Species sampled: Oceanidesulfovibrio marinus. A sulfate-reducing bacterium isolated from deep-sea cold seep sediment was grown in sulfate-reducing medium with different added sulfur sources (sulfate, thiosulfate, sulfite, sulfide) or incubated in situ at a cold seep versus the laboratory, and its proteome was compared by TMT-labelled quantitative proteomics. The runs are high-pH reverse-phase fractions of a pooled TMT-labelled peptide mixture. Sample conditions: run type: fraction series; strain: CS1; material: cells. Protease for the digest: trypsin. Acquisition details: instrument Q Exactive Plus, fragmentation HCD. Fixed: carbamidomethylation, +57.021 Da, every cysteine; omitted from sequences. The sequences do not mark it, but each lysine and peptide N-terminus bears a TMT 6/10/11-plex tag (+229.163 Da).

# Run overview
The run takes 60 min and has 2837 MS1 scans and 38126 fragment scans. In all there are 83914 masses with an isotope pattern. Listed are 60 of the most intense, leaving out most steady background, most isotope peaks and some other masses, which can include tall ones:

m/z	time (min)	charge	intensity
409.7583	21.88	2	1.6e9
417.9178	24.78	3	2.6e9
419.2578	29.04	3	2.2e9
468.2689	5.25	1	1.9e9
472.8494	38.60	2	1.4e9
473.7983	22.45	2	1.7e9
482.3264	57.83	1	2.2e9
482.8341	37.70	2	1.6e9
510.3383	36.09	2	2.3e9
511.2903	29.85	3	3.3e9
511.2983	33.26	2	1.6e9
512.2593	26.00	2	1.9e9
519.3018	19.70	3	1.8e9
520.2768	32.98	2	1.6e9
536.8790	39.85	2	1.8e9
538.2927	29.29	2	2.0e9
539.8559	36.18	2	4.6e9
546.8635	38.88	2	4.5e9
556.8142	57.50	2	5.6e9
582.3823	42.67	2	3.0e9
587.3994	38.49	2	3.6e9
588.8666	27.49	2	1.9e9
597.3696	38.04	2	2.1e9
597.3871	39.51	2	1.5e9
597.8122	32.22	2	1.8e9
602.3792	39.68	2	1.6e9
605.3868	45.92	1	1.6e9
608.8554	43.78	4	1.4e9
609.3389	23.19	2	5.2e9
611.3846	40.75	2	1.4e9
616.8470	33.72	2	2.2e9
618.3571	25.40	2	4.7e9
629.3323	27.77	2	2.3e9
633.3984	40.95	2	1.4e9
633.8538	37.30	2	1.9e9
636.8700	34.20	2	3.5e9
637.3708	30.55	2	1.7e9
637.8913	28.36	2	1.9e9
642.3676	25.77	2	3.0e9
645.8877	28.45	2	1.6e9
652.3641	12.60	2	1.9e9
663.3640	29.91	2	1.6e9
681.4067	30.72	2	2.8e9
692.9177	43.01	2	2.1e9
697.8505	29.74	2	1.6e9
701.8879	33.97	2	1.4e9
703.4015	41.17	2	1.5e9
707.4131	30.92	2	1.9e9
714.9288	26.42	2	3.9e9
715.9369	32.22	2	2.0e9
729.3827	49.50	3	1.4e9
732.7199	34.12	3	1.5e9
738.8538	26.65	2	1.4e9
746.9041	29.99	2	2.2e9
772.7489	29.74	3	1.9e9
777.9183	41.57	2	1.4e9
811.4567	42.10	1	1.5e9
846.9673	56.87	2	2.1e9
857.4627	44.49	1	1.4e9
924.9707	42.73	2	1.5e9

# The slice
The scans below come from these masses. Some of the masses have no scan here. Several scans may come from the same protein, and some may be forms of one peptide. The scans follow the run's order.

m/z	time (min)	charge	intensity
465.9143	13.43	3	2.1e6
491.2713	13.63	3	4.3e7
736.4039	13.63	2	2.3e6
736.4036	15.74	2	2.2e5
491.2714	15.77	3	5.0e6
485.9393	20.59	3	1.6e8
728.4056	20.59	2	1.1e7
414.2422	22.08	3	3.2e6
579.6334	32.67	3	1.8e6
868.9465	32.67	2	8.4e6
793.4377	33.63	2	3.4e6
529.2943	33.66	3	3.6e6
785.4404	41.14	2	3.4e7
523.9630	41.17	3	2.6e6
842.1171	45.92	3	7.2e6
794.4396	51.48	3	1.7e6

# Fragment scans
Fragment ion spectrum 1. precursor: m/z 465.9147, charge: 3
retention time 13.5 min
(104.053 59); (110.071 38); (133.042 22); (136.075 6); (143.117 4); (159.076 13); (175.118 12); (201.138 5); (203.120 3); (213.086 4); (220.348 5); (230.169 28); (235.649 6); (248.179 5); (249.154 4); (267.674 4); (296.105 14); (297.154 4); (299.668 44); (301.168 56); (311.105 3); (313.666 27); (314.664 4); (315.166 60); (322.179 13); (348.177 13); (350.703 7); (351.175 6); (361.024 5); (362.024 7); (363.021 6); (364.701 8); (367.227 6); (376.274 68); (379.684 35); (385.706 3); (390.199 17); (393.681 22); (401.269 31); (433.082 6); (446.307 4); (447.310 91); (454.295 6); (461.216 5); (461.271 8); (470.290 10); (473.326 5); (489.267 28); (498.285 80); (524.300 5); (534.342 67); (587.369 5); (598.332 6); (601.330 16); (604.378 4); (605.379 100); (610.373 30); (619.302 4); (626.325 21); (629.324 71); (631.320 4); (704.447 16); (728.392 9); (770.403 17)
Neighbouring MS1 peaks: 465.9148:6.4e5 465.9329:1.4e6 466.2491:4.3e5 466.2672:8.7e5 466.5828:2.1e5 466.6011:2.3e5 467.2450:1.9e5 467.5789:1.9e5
Rank 1: CVHCYAK
Confidence: almost certain, 99%
Lower-ranked matches: none
Fragment matches:
m/z 447.310: y2
m/z 376.274: y1
m/z 110.071: Imm-H
m/z 610.373: y3
m/z 230.169: tag ion
m/z 489.267: b2
m/z 313.666: b3(2+)
m/z 133.042: Imm-C(cam)
m/z 393.681: b4(2+)
m/z 626.325: b3
m/z 770.403: y4
m/z 390.199: b1
m/z 461.271: a2
m/z 136.075: Imm-Y
m/z 598.332: a3
m/z 385.706: y4(2+)

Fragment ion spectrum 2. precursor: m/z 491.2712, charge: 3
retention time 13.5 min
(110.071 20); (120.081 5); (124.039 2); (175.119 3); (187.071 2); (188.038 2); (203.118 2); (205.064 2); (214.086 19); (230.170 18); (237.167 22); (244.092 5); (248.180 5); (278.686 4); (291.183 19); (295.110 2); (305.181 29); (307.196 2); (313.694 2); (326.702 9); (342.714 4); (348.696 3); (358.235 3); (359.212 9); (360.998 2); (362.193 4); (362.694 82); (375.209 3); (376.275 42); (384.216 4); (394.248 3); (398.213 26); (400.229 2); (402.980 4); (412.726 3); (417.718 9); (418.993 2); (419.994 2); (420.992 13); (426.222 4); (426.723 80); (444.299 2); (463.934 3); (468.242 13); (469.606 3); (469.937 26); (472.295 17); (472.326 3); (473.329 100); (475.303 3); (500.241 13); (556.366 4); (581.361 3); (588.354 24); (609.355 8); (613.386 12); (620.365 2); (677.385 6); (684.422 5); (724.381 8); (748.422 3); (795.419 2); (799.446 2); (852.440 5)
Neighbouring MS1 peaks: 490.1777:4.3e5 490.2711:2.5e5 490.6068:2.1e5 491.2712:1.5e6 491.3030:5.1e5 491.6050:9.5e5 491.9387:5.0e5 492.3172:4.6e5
Rank 1: ELHDAGM[Oxidation]PK
Confidence: almost certain, 99%
Lower-ranked matches: none
Fragment matches:
m/z 473.329: y2
m/z 362.694: b4(2+)
m/z 426.723: b6(2+)
m/z 376.275: y1
m/z 305.181: b3(2+)
m/z 469.937: precursor-64(3+)
m/z 398.213: b5(2+)
m/z 237.167: y2(2+)
m/z 110.071: Imm-H
m/z 230.170: tag ion
m/z 472.295: b2
m/z 500.241: b7(2+)
m/z 613.386: y4-64
m/z 417.718: b6-18(2+)
m/z 359.212: b1
m/z 724.381: b4
m/z 609.355: b3
m/z 677.385: y4
m/z 852.440: b6
m/z 684.422: y5-64
m/z 244.092: internal-DAG
m/z 556.366: y3-64
m/z 748.422: y5
m/z 581.361: a3
m/z 795.419: b5
m/z 205.064: internal-GM[Oxidation]
m/z 799.446: y6-64
m/z 187.071: internal-DA
m/z 444.299: a2
m/z 620.365: y3

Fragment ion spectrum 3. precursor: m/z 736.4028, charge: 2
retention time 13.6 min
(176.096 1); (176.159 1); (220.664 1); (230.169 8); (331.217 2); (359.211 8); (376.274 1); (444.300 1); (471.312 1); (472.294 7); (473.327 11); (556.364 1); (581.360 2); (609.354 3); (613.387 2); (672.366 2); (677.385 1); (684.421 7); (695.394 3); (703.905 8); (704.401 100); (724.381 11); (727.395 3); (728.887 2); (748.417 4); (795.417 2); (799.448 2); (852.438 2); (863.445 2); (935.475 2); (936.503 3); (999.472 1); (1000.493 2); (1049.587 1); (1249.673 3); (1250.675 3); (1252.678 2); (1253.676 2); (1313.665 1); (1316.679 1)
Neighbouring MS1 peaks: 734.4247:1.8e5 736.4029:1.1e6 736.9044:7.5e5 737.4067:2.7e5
Same neutral mass as scan 2, at another charge and at about the same time. Recurring here: that scan's b3, b4, b5, b6, y1, y2, y4 and y5.
Rank 1: ELHDAGM[Oxidation]PK
Confidence: almost certain, 99%
Lower-ranked matches: none
Fragment matches:
m/z 704.401: precursor-64(2+)
m/z 473.327: y2
m/z 724.381: b4
m/z 359.211: b1
m/z 230.169: tag ion
m/z 684.421: y5-64
m/z 472.294: b2
m/z 748.417: y5
m/z 727.395: precursor-18(2+)
m/z 609.354: b3
m/z 936.503: y7-64
m/z 935.475: b7-64
m/z 613.387: y4-64
m/z 852.438: b6
m/z 799.448: y6-64
m/z 581.360: a3
m/z 795.417: b5
m/z 331.217: a1
m/z 863.445: y6
m/z 999.472: b7
m/z 376.274: y1
m/z 677.385: y4
m/z 1049.587: y8-64
m/z 444.300: a2
m/z 556.364: y3-64

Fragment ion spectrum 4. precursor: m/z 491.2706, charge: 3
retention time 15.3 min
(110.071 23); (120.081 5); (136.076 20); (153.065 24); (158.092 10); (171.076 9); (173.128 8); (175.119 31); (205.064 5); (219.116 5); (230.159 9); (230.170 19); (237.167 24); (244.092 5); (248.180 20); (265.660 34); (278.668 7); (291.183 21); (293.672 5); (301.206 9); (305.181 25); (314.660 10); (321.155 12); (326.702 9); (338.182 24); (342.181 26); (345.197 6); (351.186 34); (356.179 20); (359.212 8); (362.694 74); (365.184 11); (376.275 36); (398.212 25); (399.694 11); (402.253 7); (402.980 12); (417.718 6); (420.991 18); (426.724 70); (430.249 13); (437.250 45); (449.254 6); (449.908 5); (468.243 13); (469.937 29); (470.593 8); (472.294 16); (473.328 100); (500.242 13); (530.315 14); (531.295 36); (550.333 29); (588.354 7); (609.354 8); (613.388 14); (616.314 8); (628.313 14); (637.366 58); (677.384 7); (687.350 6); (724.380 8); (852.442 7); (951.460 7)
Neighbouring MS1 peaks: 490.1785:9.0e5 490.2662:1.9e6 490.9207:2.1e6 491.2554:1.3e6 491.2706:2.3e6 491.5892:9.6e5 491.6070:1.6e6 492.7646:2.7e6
The same neutral mass as scan 3, in a different charge state, but 2 min later. Shared peaks include scan 3's b1, b2, b3, b4, b6, y1, y2 and y4.
Rank 1: ELHDAGM[Oxidation]PK
Confidence: almost certain, 99%
Lower-ranked matches: none
Fragment matches:
m/z 473.328: y2
m/z 362.694: b4(2+)
m/z 426.724: b6(2+)
m/z 376.275: y1
m/z 469.937: precursor-64(3+)
m/z 398.212: b5(2+)
m/z 305.181: b3(2+)
m/z 237.167: y2(2+)
m/z 110.071: Imm-H
m/z 230.170: tag ion
m/z 472.294: b2
m/z 613.388: y4-64
m/z 500.242: b7(2+)
m/z 609.354: b3
m/z 724.380: b4
m/z 359.212: b1
m/z 852.442: b6
m/z 677.384: y4
m/z 417.718: b6-18(2+)
m/z 244.092: internal-DAG

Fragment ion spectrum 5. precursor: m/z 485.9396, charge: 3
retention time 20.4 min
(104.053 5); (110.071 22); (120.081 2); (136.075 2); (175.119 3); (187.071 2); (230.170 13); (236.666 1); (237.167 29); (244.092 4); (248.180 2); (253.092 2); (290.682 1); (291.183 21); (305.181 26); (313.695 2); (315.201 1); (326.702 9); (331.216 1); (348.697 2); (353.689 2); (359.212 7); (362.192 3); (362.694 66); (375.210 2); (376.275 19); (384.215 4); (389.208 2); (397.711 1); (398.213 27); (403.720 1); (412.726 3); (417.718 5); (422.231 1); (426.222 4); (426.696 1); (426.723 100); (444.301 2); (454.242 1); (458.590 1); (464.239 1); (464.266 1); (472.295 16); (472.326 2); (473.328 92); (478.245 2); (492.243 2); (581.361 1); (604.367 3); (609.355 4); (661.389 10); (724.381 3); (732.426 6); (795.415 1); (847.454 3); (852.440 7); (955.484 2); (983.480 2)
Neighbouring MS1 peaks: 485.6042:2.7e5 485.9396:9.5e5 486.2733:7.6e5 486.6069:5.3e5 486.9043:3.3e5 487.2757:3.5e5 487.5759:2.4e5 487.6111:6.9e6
Relative to scan 4, this peptide measures about 15.99 Da lighter. Shared peaks include that scan's b4, b4(2+), b5(2+), b6, b6(2+), y1, y2 and y2(2+). Shifted by that mass, divided by the ion's charge: that scan's b7(2+) to 492.243, y4 to 661.389.
Rank 1: ELHDAGMPK
Confidence: almost certain, 99%
Lower-ranked matches: none
Fragment matches:
m/z 426.723: b6(2+)
m/z 473.328: y2
m/z 362.694: b4(2+)
m/z 237.167: y2(2+)
m/z 398.213: b5(2+)
m/z 305.181: b3(2+)
m/z 110.071: Imm-H
m/z 376.275: y1
m/z 472.295: b2
m/z 230.170: tag ion
m/z 661.389: y4
m/z 852.440: b6
m/z 359.212: b1
m/z 732.426: y5
m/z 417.718: b6-18(2+)
m/z 104.053: Imm-M
m/z 244.092: internal-DAG
m/z 609.355: b3
m/z 724.381: b4
m/z 604.367: y3
m/z 847.454: y6
m/z 444.301: a2
m/z 983.480: b7
m/z 253.092: internal-HD
m/z 492.243: b7(2+)
m/z 955.484: a7
m/z 389.208: b5-18(2+)
m/z 187.071: internal-DA
m/z 353.689: b4-18(2+)
m/z 581.361: a3
m/z 795.415: b5
m/z 331.216: a1

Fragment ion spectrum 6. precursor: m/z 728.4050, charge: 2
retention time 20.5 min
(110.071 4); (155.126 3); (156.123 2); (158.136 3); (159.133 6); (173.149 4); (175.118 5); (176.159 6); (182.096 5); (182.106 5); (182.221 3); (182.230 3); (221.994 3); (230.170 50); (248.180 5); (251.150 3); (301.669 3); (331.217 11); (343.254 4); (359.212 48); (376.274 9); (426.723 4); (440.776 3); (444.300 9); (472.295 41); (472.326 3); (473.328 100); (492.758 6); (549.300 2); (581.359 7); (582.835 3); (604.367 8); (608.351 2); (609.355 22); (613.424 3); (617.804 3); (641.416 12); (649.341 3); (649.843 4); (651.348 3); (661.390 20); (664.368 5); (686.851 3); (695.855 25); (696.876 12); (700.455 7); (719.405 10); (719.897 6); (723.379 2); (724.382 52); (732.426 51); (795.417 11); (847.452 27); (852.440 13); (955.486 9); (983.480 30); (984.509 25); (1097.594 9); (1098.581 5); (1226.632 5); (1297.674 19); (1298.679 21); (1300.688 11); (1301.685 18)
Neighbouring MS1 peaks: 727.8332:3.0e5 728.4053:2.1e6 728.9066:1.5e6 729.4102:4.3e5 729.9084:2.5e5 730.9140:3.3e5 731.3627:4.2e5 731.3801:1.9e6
Same neutral mass as scan 5, at another charge and at about the same time. Shared peaks include scan 5's b6(2+), b7, y1, y2, y3, y4, y5 and y6.
Rank 1: ELHDAGMPK
Confidence: almost certain, 99%
Lower-ranked matches: none
Fragment matches:
m/z 473.328: y2
m/z 724.382: b4
m/z 732.426: y5
m/z 230.170: tag ion
m/z 359.212: b1
m/z 472.295: b2
m/z 983.480: b7
m/z 847.452: y6
m/z 984.509: y7
m/z 609.355: b3
m/z 661.390: y4
m/z 852.440: b6
m/z 331.217: a1
m/z 795.417: b5
m/z 1097.594: y8
m/z 955.486: a7
m/z 444.300: a2
m/z 376.274: y1
m/z 604.367: y3
m/z 581.359: a3
m/z 492.758: y7(2+)
m/z 110.071: Imm-H
m/z 426.723: b6(2+)
m/z 251.150: internal-LH
m/z 549.300: y8(2+)

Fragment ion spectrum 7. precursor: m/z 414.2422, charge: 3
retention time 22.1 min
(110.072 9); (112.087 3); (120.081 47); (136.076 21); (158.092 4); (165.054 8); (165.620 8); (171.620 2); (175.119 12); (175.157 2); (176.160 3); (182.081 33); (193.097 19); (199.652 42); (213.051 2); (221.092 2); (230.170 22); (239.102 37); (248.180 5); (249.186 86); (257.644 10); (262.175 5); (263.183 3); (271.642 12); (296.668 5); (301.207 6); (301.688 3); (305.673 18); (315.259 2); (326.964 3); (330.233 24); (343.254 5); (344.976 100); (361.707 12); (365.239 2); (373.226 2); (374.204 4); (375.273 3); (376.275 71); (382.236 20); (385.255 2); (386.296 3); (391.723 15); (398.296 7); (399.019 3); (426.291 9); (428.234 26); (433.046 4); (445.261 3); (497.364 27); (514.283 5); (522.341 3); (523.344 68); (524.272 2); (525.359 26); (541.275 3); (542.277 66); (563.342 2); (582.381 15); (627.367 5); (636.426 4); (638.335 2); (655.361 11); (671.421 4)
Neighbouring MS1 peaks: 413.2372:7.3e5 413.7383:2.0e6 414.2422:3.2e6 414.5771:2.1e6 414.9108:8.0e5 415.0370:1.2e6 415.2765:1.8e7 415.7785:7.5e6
Rank 1: no confident match

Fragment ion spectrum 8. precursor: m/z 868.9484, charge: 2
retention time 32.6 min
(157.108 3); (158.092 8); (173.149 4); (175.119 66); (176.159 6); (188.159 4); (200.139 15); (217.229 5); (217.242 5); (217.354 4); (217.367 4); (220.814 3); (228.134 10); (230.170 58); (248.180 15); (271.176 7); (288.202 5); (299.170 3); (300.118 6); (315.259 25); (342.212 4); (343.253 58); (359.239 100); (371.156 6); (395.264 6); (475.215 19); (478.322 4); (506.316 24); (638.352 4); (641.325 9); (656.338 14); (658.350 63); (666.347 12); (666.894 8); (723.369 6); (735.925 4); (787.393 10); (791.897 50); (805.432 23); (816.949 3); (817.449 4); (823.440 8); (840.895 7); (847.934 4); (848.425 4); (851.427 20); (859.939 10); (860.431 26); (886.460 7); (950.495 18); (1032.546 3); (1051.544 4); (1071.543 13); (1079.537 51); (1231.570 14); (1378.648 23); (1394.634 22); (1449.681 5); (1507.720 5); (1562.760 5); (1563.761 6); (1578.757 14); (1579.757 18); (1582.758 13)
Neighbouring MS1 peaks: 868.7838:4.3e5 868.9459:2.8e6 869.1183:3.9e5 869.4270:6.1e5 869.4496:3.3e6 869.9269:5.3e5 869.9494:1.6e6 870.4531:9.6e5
Rank 1: LYCGQVEPSDALR
Confidence: almost certain, 99%
Lower-ranked matches: none
Fragment matches:
m/z 359.239: y3
m/z 175.119: y1
m/z 658.350: y6
m/z 230.170: tag ion
m/z 343.253: b1
m/z 1079.537: b7
m/z 860.431: precursor-17(2+)
m/z 315.259: a1
m/z 506.316: b2
m/z 1378.648: b10
m/z 1394.634: y12
m/z 851.427: b5
m/z 950.495: b6
m/z 200.139: internal-QV-28
m/z 1231.570: y11
m/z 1071.543: y10
m/z 666.347: b3
m/z 787.393: y7
m/z 859.939: precursor-18(2+)
m/z 228.134: internal-QV
m/z 641.325: y6-17
m/z 158.092: y1-17
m/z 886.460: y8
m/z 271.176: y2-17
m/z 300.118: internal-PSD
m/z 371.156: internal-PSDA
m/z 723.369: b4
m/z 1563.761: b12 13C
m/z 1562.760: b12
m/z 288.202: y2
m/z 1449.681: b11
m/z 342.212: y3-17
m/z 638.352: a3
m/z 478.322: a2
m/z 1051.544: a7
m/z 157.108: y1-18

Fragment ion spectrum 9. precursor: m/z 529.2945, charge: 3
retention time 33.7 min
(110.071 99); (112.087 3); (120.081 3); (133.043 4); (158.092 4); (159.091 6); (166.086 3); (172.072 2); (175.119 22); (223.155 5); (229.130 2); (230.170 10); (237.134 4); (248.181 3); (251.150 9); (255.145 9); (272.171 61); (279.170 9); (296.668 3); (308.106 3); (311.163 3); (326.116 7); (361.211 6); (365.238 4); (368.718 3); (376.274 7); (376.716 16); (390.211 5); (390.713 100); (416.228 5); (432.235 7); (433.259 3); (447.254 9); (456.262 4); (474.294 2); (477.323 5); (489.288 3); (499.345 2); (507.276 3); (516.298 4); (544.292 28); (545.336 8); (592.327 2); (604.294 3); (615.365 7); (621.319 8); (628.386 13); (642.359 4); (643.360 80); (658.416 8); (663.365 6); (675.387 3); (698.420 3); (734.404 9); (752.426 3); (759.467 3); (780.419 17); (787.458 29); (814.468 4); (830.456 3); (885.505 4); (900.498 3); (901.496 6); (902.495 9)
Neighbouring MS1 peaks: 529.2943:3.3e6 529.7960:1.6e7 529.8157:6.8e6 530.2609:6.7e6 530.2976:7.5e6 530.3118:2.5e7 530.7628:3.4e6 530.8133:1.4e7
Rank 1: SFQAALDM[Oxidation]TK
Confidence: highly likely, 90%
Lower-ranked matches: none
Fragment matches:
m/z 230.170: tag ion
m/z 734.404: b5
m/z 376.274: y1
m/z 663.365: b4
m/z 477.323: y2
m/z 120.081: Imm-F
m/z 675.387: y4-64
m/z 830.456: b6-17
m/z 592.327: b3

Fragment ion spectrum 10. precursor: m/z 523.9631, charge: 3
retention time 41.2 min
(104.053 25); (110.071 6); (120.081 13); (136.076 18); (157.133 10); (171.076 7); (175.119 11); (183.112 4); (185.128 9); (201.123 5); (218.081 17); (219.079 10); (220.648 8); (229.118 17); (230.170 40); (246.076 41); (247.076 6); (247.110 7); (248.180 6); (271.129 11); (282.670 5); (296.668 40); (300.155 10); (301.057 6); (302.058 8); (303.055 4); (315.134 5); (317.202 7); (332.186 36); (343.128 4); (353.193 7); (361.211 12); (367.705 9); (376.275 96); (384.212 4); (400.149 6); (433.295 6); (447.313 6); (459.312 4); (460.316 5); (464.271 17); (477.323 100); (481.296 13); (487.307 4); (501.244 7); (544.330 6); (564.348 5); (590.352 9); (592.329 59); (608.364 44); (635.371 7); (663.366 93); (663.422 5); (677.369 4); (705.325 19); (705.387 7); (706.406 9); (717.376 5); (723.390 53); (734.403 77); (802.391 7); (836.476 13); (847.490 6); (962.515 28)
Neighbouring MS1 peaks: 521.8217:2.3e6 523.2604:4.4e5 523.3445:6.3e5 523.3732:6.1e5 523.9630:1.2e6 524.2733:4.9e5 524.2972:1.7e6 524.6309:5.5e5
Compared with scan 9, the neutral mass is about 15.99 Da lighter. Recurring here: scan 9's b3, b4, b5, y1 and y2.
Rank 1: SFQAALDMTK
Confidence: almost certain, 99%
Lower-ranked matches: none
Fragment matches:
m/z 477.323: y2
m/z 376.275: y1
m/z 663.366: b4
m/z 734.403: b5
m/z 592.329: b3
m/z 723.390: y4
m/z 608.364: y3
m/z 230.170: tag ion
m/z 962.515: b7
m/z 104.053: Imm-M
m/z 229.118: internal-LD
m/z 464.271: b2
m/z 836.476: y5
m/z 120.081: Imm-F
m/z 219.079: internal-DM-28
m/z 157.133: internal-AL-28
m/z 300.155: internal-ALD
m/z 590.352: y3-18
m/z 706.406: a5
m/z 185.128: internal-AL
m/z 353.193: y4-18(2+)
m/z 317.202: b1
m/z 635.371: a4
m/z 847.490: b6
m/z 247.076: internal-DM
m/z 201.123: internal-LD-28
m/z 717.376: b5-17
m/z 459.312: y2-18

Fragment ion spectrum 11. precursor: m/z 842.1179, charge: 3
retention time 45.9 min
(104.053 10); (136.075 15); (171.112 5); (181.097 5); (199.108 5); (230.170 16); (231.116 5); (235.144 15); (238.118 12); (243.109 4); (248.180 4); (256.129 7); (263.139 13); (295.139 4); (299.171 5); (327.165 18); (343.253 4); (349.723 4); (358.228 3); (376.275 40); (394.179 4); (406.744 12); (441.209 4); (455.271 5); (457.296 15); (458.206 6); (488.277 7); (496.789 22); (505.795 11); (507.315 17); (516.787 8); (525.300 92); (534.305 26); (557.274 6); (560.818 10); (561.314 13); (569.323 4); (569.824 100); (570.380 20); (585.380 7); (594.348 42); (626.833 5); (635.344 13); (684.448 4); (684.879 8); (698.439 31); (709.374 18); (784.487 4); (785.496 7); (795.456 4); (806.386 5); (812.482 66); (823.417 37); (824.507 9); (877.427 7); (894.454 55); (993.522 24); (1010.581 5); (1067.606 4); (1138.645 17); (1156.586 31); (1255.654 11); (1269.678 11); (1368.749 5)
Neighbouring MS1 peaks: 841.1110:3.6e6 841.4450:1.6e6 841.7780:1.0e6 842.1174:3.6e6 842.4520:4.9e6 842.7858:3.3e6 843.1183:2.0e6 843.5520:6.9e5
Rank 1: GAVIQNPTGAMVYVANDSMK
Confidence: almost certain, 99%
Lower-ranked matches: none
Fragment matches:
m/z 812.482: b6
m/z 894.454: y6
m/z 594.348: y3
m/z 376.275: y1
m/z 823.417: y5
m/z 698.439: b5
m/z 1156.586: y8
m/z 993.522: y7
m/z 570.380: b4
m/z 327.165: internal-PTGA
m/z 709.374: y4
m/z 507.315: y2
m/z 1138.645: b10
m/z 230.170: tag ion
m/z 457.296: b3
m/z 235.144: internal-VY-28
m/z 136.075: Imm-Y
m/z 263.139: internal-VY
m/z 238.118: internal-PTG-18
m/z 1255.654: y9
m/z 1269.678: b11
m/z 104.053: Imm-M
m/z 877.427: y6-17
m/z 256.129: internal-PTG
m/z 557.274: internal-PTGAMV
m/z 458.206: internal-PTGAM
m/z 181.097: internal-PT-18
m/z 1010.581: b8
m/z 171.112: internal-AV
m/z 1368.749: b12
m/z 199.108: internal-PT
m/z 231.116: internal-MV
m/z 806.386: y5-17
m/z 795.456: b6-17
m/z 394.179: internal-MVY
m/z 1067.606: b9
m/z 441.209: internal-QNPT
m/z 784.487: a6
m/z 243.109: internal-QN
m/z 358.228: b2

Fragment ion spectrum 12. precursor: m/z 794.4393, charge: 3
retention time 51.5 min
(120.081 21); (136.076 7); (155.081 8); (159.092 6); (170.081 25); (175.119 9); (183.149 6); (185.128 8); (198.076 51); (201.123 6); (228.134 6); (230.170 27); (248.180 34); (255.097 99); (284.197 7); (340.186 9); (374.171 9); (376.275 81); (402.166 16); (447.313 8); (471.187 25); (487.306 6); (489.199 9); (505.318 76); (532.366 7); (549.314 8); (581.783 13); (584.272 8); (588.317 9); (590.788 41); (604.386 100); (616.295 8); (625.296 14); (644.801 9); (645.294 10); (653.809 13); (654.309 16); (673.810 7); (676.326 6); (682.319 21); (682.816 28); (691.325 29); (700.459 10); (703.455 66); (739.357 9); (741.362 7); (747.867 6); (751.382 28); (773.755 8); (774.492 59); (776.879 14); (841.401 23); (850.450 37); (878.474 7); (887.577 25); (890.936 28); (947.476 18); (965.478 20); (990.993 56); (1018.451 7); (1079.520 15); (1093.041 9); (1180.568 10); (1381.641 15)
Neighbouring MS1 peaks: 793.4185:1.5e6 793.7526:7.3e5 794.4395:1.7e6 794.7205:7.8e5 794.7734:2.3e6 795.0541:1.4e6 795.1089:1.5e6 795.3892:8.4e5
Rank 1: DVGSYVDNTSGGLLAVVEK
Confidence: almost certain, 99%
Lower-ranked matches: none
Fragment matches:
m/z 604.386: y3
m/z 376.275: y1
m/z 505.318: y2
m/z 703.455: y4
m/z 774.492: y5
m/z 850.450: b6
m/z 751.382: b5
m/z 230.170: tag ion
m/z 887.577: y6
m/z 965.478: b7
m/z 1079.520: b8
m/z 1381.641: b12
m/z 1180.568: b9
m/z 588.317: b4
m/z 185.128: internal-LA
m/z 284.197: internal-GLL
m/z 136.076: Imm-Y
m/z 228.134: internal-GGL
m/z 487.306: y2-18

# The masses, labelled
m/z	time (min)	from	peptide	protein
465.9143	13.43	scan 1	CVHCYAK	ahbC
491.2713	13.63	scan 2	ELHDAGM[Oxidation]PK	ahbC
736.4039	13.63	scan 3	ELHDAGM[Oxidation]PK	ahbC
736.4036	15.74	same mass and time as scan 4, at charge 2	ELHDAGM[Oxidation]PK	ahbC
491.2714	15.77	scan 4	ELHDAGM[Oxidation]PK	ahbC
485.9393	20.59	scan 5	ELHDAGMPK	ahbC
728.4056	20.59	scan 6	ELHDAGMPK	ahbC
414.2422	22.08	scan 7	unlabelled	-
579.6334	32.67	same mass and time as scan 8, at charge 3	LYCGQVEPSDALR	ahbC
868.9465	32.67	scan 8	LYCGQVEPSDALR	ahbC
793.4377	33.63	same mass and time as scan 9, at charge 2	SFQAALDM[Oxidation]TK	Efflux RND transporter periplasmic adaptor subunit (A0ABX6NG16)
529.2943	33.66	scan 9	SFQAALDM[Oxidation]TK	Efflux RND transporter periplasmic adaptor subunit (A0ABX6NG16)
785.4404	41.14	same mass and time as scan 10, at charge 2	SFQAALDMTK	Efflux RND transporter periplasmic adaptor subunit (A0ABX6NG16)
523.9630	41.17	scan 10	SFQAALDMTK	Efflux RND transporter periplasmic adaptor subunit (A0ABX6NG16)
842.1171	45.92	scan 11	GAVIQNPTGAMVYVANDSMK	Efflux RND transporter periplasmic adaptor subunit (A0ABX6NG16)
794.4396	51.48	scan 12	DVGSYVDNTSGGLLAVVEK	Efflux RND transporter periplasmic adaptor subunit (A0ABX6NG16)

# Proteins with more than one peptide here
- Scans 1, 2, 3, 4, 5, 6 and 8: 3 peptides of Pre-heme d1 synthase (ahbC, A0A6P1ZKS9). These scans cover residues 7-19, 54-60 and 246-254 of its 395 residues.
- Scans 9, 10, 11 and 12: 3 peptides of Efflux RND transporter periplasmic adaptor subunit (E8L03_11755, A0ABX6NG16). These scans cover residues 119-128, 209-227 and 331-350 of its 412 residues.